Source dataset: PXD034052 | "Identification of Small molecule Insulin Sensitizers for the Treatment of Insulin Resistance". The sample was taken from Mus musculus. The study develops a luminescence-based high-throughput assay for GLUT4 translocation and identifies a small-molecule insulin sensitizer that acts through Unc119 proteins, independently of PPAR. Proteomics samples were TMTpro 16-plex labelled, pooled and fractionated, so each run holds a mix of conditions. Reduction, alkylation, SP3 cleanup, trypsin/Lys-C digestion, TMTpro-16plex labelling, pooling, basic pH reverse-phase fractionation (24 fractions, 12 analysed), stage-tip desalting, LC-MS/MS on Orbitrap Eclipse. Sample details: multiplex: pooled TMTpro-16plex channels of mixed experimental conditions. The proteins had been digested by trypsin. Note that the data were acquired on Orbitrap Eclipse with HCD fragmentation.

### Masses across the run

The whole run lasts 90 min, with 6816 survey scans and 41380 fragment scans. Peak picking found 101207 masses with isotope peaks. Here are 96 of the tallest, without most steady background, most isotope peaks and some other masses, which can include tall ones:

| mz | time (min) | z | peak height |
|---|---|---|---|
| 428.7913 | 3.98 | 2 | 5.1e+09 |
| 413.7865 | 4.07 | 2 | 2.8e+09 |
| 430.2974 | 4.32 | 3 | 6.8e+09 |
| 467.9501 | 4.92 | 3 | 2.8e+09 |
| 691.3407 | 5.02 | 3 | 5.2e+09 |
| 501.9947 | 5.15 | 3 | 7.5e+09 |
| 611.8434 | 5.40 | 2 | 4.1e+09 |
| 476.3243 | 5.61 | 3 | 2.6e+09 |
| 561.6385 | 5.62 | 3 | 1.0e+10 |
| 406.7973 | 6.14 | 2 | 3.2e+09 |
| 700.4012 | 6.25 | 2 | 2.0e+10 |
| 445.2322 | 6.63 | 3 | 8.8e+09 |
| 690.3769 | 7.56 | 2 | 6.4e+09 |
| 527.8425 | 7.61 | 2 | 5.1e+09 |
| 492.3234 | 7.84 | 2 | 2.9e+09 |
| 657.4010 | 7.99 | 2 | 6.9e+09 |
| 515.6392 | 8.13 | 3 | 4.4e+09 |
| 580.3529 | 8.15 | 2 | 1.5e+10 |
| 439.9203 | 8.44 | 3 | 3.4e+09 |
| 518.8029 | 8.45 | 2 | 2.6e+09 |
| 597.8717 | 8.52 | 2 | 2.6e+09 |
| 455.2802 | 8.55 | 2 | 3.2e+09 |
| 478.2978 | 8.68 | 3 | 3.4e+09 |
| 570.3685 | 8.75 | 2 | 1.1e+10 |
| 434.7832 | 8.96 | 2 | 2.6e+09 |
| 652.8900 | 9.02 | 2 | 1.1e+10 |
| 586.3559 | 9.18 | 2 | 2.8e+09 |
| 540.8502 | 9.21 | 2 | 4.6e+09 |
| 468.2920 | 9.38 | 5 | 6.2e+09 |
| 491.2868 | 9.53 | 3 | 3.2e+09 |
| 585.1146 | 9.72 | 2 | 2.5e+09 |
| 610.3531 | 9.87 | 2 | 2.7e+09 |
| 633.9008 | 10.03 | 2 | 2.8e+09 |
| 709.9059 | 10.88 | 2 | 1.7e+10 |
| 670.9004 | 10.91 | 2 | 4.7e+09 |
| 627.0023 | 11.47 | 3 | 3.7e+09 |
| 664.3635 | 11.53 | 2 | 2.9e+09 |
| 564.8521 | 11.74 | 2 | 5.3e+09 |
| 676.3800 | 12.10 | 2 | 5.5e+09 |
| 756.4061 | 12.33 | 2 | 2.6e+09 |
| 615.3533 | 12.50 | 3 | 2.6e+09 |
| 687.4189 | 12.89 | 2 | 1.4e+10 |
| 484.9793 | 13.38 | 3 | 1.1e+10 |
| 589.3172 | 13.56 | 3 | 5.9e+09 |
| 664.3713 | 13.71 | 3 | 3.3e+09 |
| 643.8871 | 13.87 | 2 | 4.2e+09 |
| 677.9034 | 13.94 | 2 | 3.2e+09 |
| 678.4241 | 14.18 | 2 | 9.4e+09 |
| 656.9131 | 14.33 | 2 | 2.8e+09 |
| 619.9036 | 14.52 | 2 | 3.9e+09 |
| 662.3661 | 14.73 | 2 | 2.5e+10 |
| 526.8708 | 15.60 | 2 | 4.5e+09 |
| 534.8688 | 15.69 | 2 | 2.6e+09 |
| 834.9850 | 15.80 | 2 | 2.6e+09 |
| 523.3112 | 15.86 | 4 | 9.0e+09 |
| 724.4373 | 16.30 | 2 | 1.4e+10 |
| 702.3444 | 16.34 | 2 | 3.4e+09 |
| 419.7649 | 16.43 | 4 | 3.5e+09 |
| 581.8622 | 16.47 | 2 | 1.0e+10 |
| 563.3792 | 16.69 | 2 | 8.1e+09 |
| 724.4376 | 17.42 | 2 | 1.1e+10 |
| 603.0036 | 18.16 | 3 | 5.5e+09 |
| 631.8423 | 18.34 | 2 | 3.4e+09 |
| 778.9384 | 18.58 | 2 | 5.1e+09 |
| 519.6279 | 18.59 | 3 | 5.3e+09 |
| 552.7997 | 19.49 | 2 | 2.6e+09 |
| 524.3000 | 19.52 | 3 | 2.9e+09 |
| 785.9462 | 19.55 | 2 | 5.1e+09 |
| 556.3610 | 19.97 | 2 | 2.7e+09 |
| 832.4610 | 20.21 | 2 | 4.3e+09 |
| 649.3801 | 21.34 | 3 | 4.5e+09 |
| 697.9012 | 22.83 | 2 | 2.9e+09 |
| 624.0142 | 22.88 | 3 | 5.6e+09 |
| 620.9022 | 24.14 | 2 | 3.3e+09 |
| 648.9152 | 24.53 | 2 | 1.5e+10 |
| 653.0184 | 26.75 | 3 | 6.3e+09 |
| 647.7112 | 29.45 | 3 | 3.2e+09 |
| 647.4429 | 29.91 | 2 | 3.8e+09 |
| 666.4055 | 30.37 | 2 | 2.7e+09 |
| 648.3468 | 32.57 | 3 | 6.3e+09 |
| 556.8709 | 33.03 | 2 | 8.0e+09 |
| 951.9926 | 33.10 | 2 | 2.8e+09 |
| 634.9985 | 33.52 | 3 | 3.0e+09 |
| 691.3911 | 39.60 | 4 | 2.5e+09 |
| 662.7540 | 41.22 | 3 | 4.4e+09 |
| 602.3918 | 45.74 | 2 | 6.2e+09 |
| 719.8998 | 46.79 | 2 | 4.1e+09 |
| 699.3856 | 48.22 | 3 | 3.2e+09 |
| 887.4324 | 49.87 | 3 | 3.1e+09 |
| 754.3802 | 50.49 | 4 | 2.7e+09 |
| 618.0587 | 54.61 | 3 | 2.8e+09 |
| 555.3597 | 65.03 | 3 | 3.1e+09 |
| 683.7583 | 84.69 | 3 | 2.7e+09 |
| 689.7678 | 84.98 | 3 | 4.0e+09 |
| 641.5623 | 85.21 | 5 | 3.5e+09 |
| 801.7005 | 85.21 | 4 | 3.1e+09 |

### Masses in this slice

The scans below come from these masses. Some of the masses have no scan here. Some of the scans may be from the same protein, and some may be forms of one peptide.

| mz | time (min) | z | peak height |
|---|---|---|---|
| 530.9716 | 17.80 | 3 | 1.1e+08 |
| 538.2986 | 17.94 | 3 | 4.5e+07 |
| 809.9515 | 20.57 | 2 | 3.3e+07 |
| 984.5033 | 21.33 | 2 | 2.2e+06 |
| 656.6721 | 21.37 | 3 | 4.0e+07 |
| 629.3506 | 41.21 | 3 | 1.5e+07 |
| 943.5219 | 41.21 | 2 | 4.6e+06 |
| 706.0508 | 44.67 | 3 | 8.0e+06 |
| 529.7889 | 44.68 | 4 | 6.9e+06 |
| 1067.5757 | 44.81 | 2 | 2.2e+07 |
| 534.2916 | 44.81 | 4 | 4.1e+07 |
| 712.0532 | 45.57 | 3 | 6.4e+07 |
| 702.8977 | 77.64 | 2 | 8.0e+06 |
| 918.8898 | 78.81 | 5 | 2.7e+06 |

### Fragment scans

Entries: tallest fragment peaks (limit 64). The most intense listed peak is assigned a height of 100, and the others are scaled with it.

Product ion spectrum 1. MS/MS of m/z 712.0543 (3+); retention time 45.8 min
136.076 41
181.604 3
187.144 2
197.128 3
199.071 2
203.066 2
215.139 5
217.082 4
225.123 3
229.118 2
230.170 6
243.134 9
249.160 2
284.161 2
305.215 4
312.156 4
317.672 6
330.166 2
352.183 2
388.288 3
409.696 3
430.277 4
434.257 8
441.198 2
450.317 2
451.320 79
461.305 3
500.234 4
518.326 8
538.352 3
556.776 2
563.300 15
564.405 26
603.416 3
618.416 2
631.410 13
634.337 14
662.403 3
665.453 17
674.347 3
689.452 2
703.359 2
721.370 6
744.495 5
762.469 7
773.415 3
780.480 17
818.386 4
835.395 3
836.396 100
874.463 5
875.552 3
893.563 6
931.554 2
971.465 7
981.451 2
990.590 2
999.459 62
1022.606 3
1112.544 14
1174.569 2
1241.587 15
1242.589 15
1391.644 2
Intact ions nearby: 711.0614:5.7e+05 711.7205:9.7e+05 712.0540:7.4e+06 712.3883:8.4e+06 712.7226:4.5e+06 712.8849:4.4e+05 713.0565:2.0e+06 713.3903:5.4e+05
Fragment ions: 451.320 -> y1 +K[+304.2071] | 564.405 -> y2 +I | 665.453 -> y3 +T | 780.480 -> y4 +D | 893.563 -> y5 +L | 1022.606 -> y6 +E | 434.257 -> b1 +[+304.2071]-E | 563.300 -> b2 +E | 634.337 -> b3 +A | 721.370 -> b4 +S | 836.396 -> b5 +D | 999.459 -> b6 +Y | 1112.544 -> b7 +L | 1241.587 -> b8 +E | 762.469 -> y4-H2O | 875.552 -> y5-H2O | 703.359 -> b4-H2O | 818.386 -> b5-H2O | 981.451 -> b6-H2O | 971.465 -> a6 | 187.144 -> internal-TI-CO | 197.128 -> internal-TI-H2O | 199.071 -> internal-DT-H2O | 203.066 -> internal-SD | 215.139 -> internal-TI | 217.082 -> internal-DT | 225.123 -> internal-LE-H2O | 229.118 -> internal-LD | 243.134 -> internal-LE | 312.156 -> internal-LDT-H2O | 330.166 -> internal-LDT | 136.076 -> immonium Y | 305.215 -> tag ion | 1242.589 -> b8 isotope
Rank 1: [+304.2071]-EEASDYLELDTIK[+304.2071] (confidence 99%)

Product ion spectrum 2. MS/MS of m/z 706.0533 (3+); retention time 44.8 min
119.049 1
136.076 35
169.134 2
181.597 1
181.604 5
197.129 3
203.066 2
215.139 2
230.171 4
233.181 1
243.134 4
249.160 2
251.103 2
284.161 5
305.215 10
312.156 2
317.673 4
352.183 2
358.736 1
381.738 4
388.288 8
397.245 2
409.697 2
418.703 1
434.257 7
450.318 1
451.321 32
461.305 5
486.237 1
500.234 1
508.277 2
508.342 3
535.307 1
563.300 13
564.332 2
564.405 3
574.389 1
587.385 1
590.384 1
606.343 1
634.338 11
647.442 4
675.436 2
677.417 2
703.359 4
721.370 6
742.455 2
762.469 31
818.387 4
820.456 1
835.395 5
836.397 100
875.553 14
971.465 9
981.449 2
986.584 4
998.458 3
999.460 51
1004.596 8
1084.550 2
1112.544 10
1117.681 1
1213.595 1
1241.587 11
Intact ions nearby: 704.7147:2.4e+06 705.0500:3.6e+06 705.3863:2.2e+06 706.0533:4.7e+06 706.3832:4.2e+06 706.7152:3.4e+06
Relative to scan 1, the neutral mass is about 18.00 Da lighter. Recurring here: scan 1's b3, b4, b5, b6, b7, b8, y1 and y2. Moved by the same mass: scan 1's y3 to 647.442, y4 to 762.469, y5 to 875.553, y6 to 1004.596.
Fragment ions: 451.321 -> y1 +K[+304.2071] | 564.405 -> y2 +I | 647.442 -> y3 +T[-18.0106] | 762.469 -> y4 +D | 381.738 -> y4^2 | 875.553 -> y5 +L | 1004.596 -> y6 +E | 1117.681 -> y7 +L | 434.257 -> b1 +[+304.2071]-E | 563.300 -> b2 +E | 634.338 -> b3 +A | 721.370 -> b4 +S | 836.397 -> b5 +D | 999.460 -> b6 +Y | 1112.544 -> b7 +L | 1241.587 -> b8 +E | 986.584 -> y6-H2O | 703.359 -> b4-H2O | 818.387 -> b5-H2O | 981.449 -> b6-H2O | 535.307 -> a2 | 606.343 -> a3 | 971.465 -> a6 | 1084.550 -> a7 | 1213.595 -> a8 | 169.134 -> internal-T[-18.0106]I-CO | 197.129 -> internal-T[-18.0106]I | 203.066 -> internal-SD | 215.139 -> internal-LE-CO | 243.134 -> internal-LE | 312.156 -> internal-LDT[-18.0106] | 136.076 -> immonium Y | 305.215 -> tag ion
Rank 1: [+304.2071]-EEASDYLELDT[-18.0106]IK[+304.2071] (confidence 75%); else [+304.2071]-EEASDYLELD[-18.0106]TIK[+304.2071] (confidence 10%)
Too few site-determining ions to place the modification firmly.

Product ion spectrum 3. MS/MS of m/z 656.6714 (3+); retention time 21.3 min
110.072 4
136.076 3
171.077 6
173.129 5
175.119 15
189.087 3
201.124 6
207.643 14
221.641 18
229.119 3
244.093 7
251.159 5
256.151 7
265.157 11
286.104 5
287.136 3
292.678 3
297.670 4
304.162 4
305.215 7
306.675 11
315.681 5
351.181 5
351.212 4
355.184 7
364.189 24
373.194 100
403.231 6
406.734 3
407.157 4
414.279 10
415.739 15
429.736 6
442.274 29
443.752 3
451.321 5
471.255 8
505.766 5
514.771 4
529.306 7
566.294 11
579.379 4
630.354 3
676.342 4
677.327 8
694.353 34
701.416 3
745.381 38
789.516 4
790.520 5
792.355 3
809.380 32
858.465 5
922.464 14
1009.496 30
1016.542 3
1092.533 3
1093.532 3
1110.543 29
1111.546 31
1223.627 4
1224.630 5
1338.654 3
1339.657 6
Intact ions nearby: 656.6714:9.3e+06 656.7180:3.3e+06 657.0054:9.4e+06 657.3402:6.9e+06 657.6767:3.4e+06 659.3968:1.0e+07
Fragment ions: 175.119 -> y1 +R | 304.162 -> y2 +E | 403.231 -> y3 +V | 566.294 -> y4 +Y | 694.353 -> y5 +Q | 809.380 -> y6 +D | 922.464 -> y7 +L | 1009.496 -> y8 +S | 1110.543 -> y9 +T | 1223.627 -> y10 +I | 1338.654 -> y11 +D | 442.274 -> b1 +[+304.2071]-H | 221.641 -> b1^2 | 529.306 -> b2 +S | 265.157 -> b2^2 | 630.354 -> b3 +T | 315.681 -> b3^2 | 745.381 -> b4 +D | 373.194 -> b4^2 | 858.465 -> b5 +I | 429.736 -> b5^2 | 287.136 -> y2-NH3 | 676.342 -> y5-H2O | 677.327 -> y5-NH3 | 792.355 -> y6-NH3 | 1092.533 -> y9-H2O | 256.151 -> b2-H2O^2 | 306.675 -> b3-H2O^2 | 364.189 -> b4-H2O^2 | 471.255 -> b6-H2O^2 | 514.771 -> b7-H2O^2 | 414.279 -> a1 | 171.077 -> internal-ST-H2O | 173.129 -> internal-SL-CO | 189.087 -> internal-ST | 201.124 -> internal-SL | 229.119 -> internal-DI | 244.093 -> internal-DQ | 407.157 -> internal-DQY | 110.072 -> immonium H | 136.076 -> immonium Y | 305.215 -> tag ion | 1093.532 -> y9-H2O isotope | 1111.546 -> y9 isotope | 1224.630 -> y10 isotope
Rank 1: [+304.2071]-HSTDITSLDQYVER (confidence 99%)

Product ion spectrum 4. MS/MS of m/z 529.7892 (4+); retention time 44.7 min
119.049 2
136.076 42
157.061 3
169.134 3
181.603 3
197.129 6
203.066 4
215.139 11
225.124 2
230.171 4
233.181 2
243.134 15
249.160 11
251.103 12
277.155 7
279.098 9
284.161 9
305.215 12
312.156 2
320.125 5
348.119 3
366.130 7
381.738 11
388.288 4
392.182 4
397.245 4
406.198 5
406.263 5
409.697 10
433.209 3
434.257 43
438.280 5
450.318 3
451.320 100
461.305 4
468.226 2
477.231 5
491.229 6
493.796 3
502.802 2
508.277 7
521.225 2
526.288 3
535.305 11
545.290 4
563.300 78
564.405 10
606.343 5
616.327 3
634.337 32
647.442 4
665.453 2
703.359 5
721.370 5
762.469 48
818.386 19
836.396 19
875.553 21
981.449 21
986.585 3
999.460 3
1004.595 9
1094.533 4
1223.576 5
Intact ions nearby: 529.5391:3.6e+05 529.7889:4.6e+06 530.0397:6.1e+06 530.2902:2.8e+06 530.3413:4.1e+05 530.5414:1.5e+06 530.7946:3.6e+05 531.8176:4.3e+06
Against scan 1, this peptide measures about 18.01 Da lighter. Recurring here: that scan's b2, b3, b4, b5, b6, y1, y2 and y3. Moved by the same mass: scan 1's y4 to 762.469, y5 to 875.553, y6 to 1004.595.
Fragment ions: 451.320 -> y1 +K[+304.2071] | 564.405 -> y2 +I | 665.453 -> y3 +T | 762.469 -> y4 +D[-18.0106] | 381.738 -> y4^2 | 875.553 -> y5 +L | 438.280 -> y5^2 | 1004.595 -> y6 +E | 502.802 -> y6^2 | 434.257 -> b1 +[+304.2071]-E | 563.300 -> b2 +E | 634.337 -> b3 +A | 721.370 -> b4 +S | 836.396 -> b5 +D | 999.460 -> b6 +Y | 647.442 -> y3-H2O | 986.585 -> y6-H2O | 493.796 -> y6-H2O^2 | 545.290 -> b2-H2O | 616.327 -> b3-H2O | 703.359 -> b4-H2O | 818.386 -> b5-H2O | 981.449 -> b6-H2O | 1094.533 -> b7-H2O | 1223.576 -> b8-H2O | 406.263 -> a1 | 535.305 -> a2 | 606.343 -> a3 | 197.129 -> internal-TI-H2O | 203.066 -> internal-SD | 215.139 -> internal-TI | 225.124 -> internal-LE-H2O | 243.134 -> internal-LE | 249.160 -> internal-YL-CO | 251.103 -> internal-DY-CO | 277.155 -> internal-YL | 279.098 -> internal-DY | 312.156 -> internal-LD[-18.0106]T | 348.119 -> internal-SDY-H2O | 366.130 -> internal-SDY | 392.182 -> internal-DYL | 406.198 -> internal-YLE | 521.225 -> internal-DYLE | 136.076 -> immonium Y | 305.215 -> tag ion
Rank 1: [+304.2071]-EEASDYLELD[-18.0106]TIK[+304.2071] (confidence 65%); else [+304.2071]-EEASDYLELDT[-18.0106]IK[+304.2071] (confidence 20%)
Too few site-determining ions to place the modification firmly.

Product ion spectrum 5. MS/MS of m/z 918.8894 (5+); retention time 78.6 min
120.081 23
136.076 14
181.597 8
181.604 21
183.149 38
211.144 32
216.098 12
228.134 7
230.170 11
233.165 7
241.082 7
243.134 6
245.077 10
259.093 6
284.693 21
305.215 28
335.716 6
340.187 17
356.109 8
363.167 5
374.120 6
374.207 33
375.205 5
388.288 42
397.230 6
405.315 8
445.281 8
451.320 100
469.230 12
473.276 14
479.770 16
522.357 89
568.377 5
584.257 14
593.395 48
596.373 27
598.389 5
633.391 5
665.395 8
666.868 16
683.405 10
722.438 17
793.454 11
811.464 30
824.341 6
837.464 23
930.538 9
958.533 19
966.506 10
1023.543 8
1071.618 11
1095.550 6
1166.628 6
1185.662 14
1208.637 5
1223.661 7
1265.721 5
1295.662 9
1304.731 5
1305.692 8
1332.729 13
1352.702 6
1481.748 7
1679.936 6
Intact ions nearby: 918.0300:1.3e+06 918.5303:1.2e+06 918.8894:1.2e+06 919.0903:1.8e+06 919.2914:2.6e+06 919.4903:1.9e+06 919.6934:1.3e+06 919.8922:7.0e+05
Fragment ions: 451.320 -> y1 +K[+304.2071] | 522.357 -> y2 +A | 593.395 -> y3 +A | 722.438 -> y4 +E | 837.464 -> y5 +D | 966.506 -> y6 +E | 1095.550 -> y7 +E | 1208.637 -> y8 +L | 1305.692 -> y9 +P | 596.373 -> b2 +K[+304.2071]Y | 683.405 -> b3 +S | 811.464 -> b4 +Q | 958.533 -> b5 +F | 479.770 -> b5^2 | 1071.618 -> b6 +I | 1185.662 -> b7 +N | 1332.729 -> b8 +F | 666.868 -> b8^2 | 665.395 -> b3-H2O | 793.454 -> b4-H2O | 397.230 -> b4-H2O^2 | 405.315 -> a1 | 568.377 -> a2 | 930.538 -> a5 | 1304.731 -> a8 | 183.149 -> internal-PI-CO | 211.144 -> internal-PI | 216.098 -> internal-SQ | 228.134 -> internal-IN | 241.082 -> internal-EE-H2O | 243.134 -> internal-LE | 245.077 -> internal-ED | 259.093 -> internal-EE | 340.187 -> internal-EPL | 356.109 -> internal-EED-H2O | 363.167 -> internal-SQF | 374.120 -> internal-EED | 374.207 -> internal-PIY | 375.205 -> internal-FIN | 469.230 -> internal-EEPL | 473.276 -> internal-PIYV | 584.257 -> internal-PLEED | 120.081 -> immonium F | 136.076 -> immonium Y | 305.215 -> tag ion
Rank 1: K[+304.2071]YSQFINFPIYVWSSK[+304.2071]TETVEEPLEEDEAAK[+304.2071] (confidence 70%); else [+304.2071]-KYSQFINFPIYVWSSK[+304.2071]TETVEEPLEEDEAAK[+304.2071] (confidence 30%)
Too few site-determining ions to place the modification firmly.

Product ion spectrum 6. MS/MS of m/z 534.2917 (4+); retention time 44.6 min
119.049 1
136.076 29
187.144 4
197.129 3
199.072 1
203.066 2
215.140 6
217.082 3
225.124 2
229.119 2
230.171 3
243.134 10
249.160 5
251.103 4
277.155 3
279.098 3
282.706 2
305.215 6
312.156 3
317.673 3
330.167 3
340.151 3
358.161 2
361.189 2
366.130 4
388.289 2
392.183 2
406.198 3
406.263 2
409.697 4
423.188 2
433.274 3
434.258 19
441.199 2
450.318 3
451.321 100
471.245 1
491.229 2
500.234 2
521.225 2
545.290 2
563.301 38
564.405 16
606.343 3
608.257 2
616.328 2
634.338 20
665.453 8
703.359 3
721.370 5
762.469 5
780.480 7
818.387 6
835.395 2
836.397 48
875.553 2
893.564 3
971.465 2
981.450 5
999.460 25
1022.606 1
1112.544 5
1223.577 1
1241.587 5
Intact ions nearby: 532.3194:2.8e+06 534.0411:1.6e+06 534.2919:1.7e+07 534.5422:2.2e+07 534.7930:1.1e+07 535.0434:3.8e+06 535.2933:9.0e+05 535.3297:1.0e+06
The same neutral mass as scan 1, at another charge. Recurring here: scan 1's b7, b8, y1, y2, y3, y4, y5 and y6.
Fragment ions: 451.321 -> y1 +K[+304.2071] | 564.405 -> y2 +I | 282.706 -> y2^2 | 665.453 -> y3 +T | 780.480 -> y4 +D | 893.564 -> y5 +L | 1022.606 -> y6 +E | 434.258 -> b1 +[+304.2071]-E | 563.301 -> b2 +E | 634.338 -> b3 +A | 721.370 -> b4 +S | 836.397 -> b5 +D | 999.460 -> b6 +Y | 1112.544 -> b7 +L | 1241.587 -> b8 +E | 762.469 -> y4-H2O | 875.553 -> y5-H2O | 545.290 -> b2-H2O | 616.328 -> b3-H2O | 703.359 -> b4-H2O | 818.387 -> b5-H2O | 981.450 -> b6-H2O | 1223.577 -> b8-H2O | 406.263 -> a1 | 606.343 -> a3 | 971.465 -> a6 | 187.144 -> internal-TI-CO | 197.129 -> internal-TI-H2O | 199.072 -> internal-DT-H2O | 203.066 -> internal-SD | 215.140 -> internal-TI | 217.082 -> internal-DT | 225.124 -> internal-LE-H2O | 229.119 -> internal-LD | 243.134 -> internal-LE | 249.160 -> internal-YL-CO | 251.103 -> internal-DY-CO | 277.155 -> internal-YL | 279.098 -> internal-DY | 312.156 -> internal-LDT-H2O | 330.167 -> internal-LDT | 340.151 -> internal-ELD-H2O | 358.161 -> internal-ELD | 366.130 -> internal-SDY | 392.183 -> internal-DYL | 406.198 -> internal-YLE | 471.245 -> internal-LELD | 521.225 -> internal-DYLE | 136.076 -> immonium Y | 305.215 -> tag ion
Rank 1: [+304.2071]-EEASDYLELDTIK[+304.2071] (confidence 99%)

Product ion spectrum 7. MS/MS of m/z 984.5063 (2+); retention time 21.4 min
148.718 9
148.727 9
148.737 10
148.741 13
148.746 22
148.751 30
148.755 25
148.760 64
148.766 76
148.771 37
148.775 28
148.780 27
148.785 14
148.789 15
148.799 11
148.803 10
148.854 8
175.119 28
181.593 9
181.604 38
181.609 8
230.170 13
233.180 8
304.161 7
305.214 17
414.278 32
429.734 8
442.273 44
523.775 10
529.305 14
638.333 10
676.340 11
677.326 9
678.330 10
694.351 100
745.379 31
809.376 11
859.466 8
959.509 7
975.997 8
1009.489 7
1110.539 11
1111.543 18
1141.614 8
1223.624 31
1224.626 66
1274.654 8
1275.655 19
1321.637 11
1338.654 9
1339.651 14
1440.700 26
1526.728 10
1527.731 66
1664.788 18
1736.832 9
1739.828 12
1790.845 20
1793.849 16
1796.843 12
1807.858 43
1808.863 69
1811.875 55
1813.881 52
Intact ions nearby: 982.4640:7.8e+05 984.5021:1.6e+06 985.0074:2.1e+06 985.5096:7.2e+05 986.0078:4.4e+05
Same neutral mass as scan 3, at another charge and at about the same time. Shared peaks include that scan's y1, y2, y5, y6, y8, y9, y10 and y11.
Fragment ions: 175.119 -> y1 +R | 304.161 -> y2 +E | 694.351 -> y5 +QYV | 809.376 -> y6 +D | 1009.489 -> y8 +SL | 1110.539 -> y9 +T | 1223.624 -> y10 +I | 1338.654 -> y11 +D | 1526.728 -> y13 +ST | 442.273 -> b1 +[+304.2071]-H | 529.305 -> b2 +S | 745.379 -> b4 +TD | 959.509 -> b6 +IT | 523.775 -> b7^2 +S | 1274.654 -> b9 +LD | 676.340 -> y5-H2O | 677.326 -> y5-NH3 | 1321.637 -> y11-NH3 | 1141.614 -> b8-H2O | 414.278 -> a1 | 975.997 -> precursor-NH3^2 | 305.214 -> tag ion | 1339.651 -> y11 isotope
Rank 1: [+304.2071]-HSTDITSLDQYVER (confidence 99%)

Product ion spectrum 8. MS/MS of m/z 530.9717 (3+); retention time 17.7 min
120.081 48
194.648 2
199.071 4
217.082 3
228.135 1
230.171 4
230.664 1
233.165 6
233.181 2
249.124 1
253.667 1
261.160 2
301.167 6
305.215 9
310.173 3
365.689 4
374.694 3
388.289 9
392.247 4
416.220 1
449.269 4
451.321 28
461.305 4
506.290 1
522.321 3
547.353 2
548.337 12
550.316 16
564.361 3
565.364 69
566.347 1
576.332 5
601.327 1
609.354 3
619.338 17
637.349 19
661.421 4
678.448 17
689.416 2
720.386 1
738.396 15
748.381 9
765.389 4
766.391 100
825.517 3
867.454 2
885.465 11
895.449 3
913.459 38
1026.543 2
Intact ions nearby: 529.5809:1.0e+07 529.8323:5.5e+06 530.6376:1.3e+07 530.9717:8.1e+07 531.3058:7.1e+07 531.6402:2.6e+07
Fragment ions: 451.321 -> y1 +K[+304.2071] | 565.364 -> y2 +N | 678.448 -> y3 +L | 825.517 -> y4 +F | 392.247 -> b1 +[+304.2071]-S | 449.269 -> b2 +G | 550.316 -> b3 +T | 637.349 -> b4 +S | 766.391 -> b5 +E | 913.459 -> b6 +F | 1026.543 -> b7 +L | 547.353 -> y2-H2O | 548.337 -> y2-NH3 | 661.421 -> y3-NH3 | 619.338 -> b4-H2O | 748.381 -> b5-H2O | 895.449 -> b6-H2O | 522.321 -> a3 | 609.354 -> a4 | 738.396 -> a5 | 885.465 -> a6 | 199.071 -> internal-SE-H2O | 217.082 -> internal-SE | 228.135 -> internal-LN | 233.165 -> internal-FL-CO | 261.160 -> internal-FL | 120.081 -> immonium F | 305.215 -> tag ion
Rank 1: [+304.2071]-SGTSEFLNK[+304.2071] (confidence 99%)

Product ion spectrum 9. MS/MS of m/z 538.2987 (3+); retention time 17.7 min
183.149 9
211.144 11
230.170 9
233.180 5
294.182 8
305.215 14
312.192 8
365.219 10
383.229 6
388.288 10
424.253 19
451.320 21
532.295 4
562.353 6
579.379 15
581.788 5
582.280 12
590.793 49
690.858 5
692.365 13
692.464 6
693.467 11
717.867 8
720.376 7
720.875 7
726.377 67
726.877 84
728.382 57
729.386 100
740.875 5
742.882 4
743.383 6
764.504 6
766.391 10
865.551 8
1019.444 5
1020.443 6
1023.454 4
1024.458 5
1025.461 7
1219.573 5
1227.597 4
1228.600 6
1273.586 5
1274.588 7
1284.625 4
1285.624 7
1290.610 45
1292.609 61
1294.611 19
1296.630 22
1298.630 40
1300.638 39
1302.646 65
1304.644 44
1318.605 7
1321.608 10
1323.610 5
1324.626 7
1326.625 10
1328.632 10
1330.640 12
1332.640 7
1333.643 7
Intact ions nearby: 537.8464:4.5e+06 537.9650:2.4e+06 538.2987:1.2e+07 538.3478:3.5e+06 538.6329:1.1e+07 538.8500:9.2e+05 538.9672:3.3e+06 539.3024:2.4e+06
Fragment ions: -
Rank 1: unidentified

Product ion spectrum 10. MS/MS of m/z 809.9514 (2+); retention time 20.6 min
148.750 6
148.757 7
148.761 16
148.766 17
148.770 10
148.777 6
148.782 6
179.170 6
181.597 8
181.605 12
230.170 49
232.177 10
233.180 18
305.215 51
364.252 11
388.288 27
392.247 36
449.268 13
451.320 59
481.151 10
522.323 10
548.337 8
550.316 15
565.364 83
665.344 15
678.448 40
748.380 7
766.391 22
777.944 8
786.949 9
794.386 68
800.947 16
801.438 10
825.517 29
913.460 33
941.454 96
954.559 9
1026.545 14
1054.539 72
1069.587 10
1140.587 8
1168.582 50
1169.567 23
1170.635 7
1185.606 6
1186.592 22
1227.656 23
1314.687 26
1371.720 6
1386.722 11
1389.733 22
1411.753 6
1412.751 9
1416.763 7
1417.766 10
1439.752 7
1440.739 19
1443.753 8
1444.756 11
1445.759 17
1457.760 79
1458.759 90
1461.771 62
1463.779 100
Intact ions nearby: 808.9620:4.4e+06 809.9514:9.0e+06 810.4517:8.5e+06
Compared with scan 8, this peptide measures about 27.99 Da heavier. Shared peaks include that scan's b1, b2, b3, y1, y2, y3 and y4. Moved by the same mass: that scan's b4 to 665.344, b5 to 794.386, b6 to 941.454, b7 to 1054.539.
Fragment ions: 451.320 -> y1 +K[+304.2071] | 565.364 -> y2 +N | 678.448 -> y3 +L | 825.517 -> y4 +F | 954.559 -> y5 +E | 1069.587 -> y6 +S[+27.9949] | 1170.635 -> y7 +T | 1227.656 -> y8 +G | 392.247 -> b1 +[+304.2071]-S | 449.268 -> b2 +G | 550.316 -> b3 +T | 665.344 -> b4 +S[+27.9949] | 794.386 -> b5 +E | 941.454 -> b6 +F | 1054.539 -> b7 +L | 1168.582 -> b8 +N | 548.337 -> y2-NH3 | 364.252 -> a1 | 522.323 -> a3 | 766.391 -> a5 | 913.460 -> a6 | 1026.545 -> a7 | 1140.587 -> a8 | 800.947 -> precursor-H2O^2 | 801.438 -> precursor-NH3^2 | 305.215 -> tag ion
Rank 1: [+304.2071]-SGTS[+27.9949]EFLNK[+304.2071] (confidence 90%)

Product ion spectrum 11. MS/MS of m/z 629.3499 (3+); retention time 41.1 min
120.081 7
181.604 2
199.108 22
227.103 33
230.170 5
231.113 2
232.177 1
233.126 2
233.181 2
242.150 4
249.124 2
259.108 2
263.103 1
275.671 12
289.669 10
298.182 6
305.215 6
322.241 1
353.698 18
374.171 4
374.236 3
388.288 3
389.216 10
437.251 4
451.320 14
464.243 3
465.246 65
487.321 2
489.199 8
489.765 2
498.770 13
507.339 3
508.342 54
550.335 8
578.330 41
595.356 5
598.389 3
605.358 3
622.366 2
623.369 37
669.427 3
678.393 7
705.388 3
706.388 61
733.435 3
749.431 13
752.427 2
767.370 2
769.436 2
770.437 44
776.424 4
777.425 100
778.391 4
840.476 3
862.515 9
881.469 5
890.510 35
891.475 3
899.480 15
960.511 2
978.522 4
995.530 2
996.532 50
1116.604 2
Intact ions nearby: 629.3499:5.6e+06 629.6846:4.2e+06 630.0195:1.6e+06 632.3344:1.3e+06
Fragment ions: 451.320 -> y1 +K[+304.2071] | 508.342 -> y2 +G | 623.369 -> y3 +D | 770.437 -> y4 +F | 899.480 -> y5 +E | 996.532 -> y6 +P | 498.770 -> y6^2 | 465.246 -> b1 +[+304.2071]-C[+57.0215] | 578.330 -> b2 +I | 706.388 -> b3 +Q | 777.425 -> b4 +A | 890.510 -> b5 +L | 1116.604 -> b7 +PE | 605.358 -> y3-H2O | 752.427 -> y4-H2O | 881.469 -> y5-H2O | 978.522 -> y6-H2O | 489.765 -> y6-H2O^2 | 437.251 -> a1 | 550.335 -> a2 | 678.393 -> a3 | 749.431 -> a4 | 862.515 -> a5 | 199.108 -> internal-PE-CO | 227.103 -> internal-PE | 242.150 -> internal-IQ | 263.103 -> internal-FD | 374.171 -> internal-PEF | 489.199 -> internal-PEFD | 120.081 -> immonium F | 305.215 -> tag ion
Rank 1: [+304.2071]-C[+57.0215]IQALPEFDGK[+304.2071] (confidence 99%)

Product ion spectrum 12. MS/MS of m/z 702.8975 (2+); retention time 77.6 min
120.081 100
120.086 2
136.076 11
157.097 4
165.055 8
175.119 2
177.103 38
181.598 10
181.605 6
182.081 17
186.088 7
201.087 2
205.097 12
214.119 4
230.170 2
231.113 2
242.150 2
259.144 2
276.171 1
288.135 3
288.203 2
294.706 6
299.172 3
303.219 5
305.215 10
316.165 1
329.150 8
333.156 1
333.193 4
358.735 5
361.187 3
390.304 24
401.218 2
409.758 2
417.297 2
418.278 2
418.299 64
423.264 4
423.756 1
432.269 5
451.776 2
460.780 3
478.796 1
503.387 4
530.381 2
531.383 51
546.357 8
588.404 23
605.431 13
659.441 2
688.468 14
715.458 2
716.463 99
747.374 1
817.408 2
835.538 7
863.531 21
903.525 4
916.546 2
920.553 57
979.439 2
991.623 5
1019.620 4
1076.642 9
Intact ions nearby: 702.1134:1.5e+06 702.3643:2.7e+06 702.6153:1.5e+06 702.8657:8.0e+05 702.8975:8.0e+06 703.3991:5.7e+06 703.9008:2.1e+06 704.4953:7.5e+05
Fragment ions: 182.081 -> y1 +Y | 329.150 -> y2 +F | 418.299 -> b1 +[+304.2071]-L | 531.383 -> b2 +I | 588.404 -> b3 +G | 716.463 -> b4 +Q | 863.531 -> b5 +F | 920.553 -> b6 +G | 1019.620 -> b7 +V | 1076.642 -> b8 +G | 903.525 -> b6-NH3 | 390.304 -> a1 | 503.387 -> a2 | 688.468 -> a4 | 835.538 -> a5 | 991.623 -> a7 | 157.097 -> internal-GV | 177.103 -> internal-FG-CO | 186.088 -> internal-GQ | 205.097 -> internal-FG | 214.119 -> internal-GVG | 299.172 -> internal-IGQ | 333.156 -> internal-GQF | 361.187 -> internal-FGVG | 120.081 -> immonium F | 136.076 -> immonium Y | 305.215 -> tag ion
Rank 1: [+304.2071]-LIGQFGVGFY (confidence 70%); else [+304.2071]-IIGQFGVGFY (confidence 30%)
Leucine and isoleucine cannot be told apart here.

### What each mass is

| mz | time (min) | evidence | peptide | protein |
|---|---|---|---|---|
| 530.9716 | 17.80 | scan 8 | [+304.2071]-SGTSEFLNK[+304.2071] | Hsp90b1 |
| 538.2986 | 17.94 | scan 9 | unknown | - |
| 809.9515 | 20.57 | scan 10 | [+304.2071]-SGTS[+27.9949]EFLNK[+304.2071] | Hsp90b1 |
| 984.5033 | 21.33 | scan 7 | [+304.2071]-HSTDITSLDQYVER | Hsp90b1 |
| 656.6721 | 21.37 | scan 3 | [+304.2071]-HSTDITSLDQYVER | Hsp90b1 |
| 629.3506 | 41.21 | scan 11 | [+304.2071]-C[+57.0215]IQALPEFDGK[+304.2071] | Hsp90b1 |
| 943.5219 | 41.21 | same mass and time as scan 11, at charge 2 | [+304.2071]-C[+57.0215]IQALPEFDGK[+304.2071] | Hsp90b1 |
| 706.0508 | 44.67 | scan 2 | [+304.2071]-EEASDYLELDT[-18.0106]IK[+304.2071] (site uncertain) | Hsp90b1 |
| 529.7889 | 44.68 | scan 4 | [+304.2071]-EEASDYLELD[-18.0106]TIK[+304.2071] (site uncertain) | Hsp90b1 |
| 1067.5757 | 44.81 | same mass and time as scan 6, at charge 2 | [+304.2071]-EEASDYLELDTIK[+304.2071] | Hsp90b1 |
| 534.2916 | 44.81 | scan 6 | [+304.2071]-EEASDYLELDTIK[+304.2071] | Hsp90b1 |
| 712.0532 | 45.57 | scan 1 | [+304.2071]-EEASDYLELDTIK[+304.2071] | Hsp90b1 |
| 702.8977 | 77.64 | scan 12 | [+304.2071]-LIGQFGVGFY (I or L uncertain) | Hsp90b1 (or a close relative) |
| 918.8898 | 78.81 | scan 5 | K[+304.2071]YSQFINFPIYVWSSK[+304.2071]TETVEEPLEEDEAAK[+304.2071] (site uncertain) | Hsp90b1 |

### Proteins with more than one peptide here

- Scans 1, 2, 3, 4, 5, 6, 7, 8, 10, 11 and 12: 6 peptides of Endoplasmin (Hsp90b1, P08113). These scans cover residues 169-177, 191-200, 253-265, 270-300, 517-530 and 576-586 of its 802 residues. 1 of the peptides could also come from a close relative.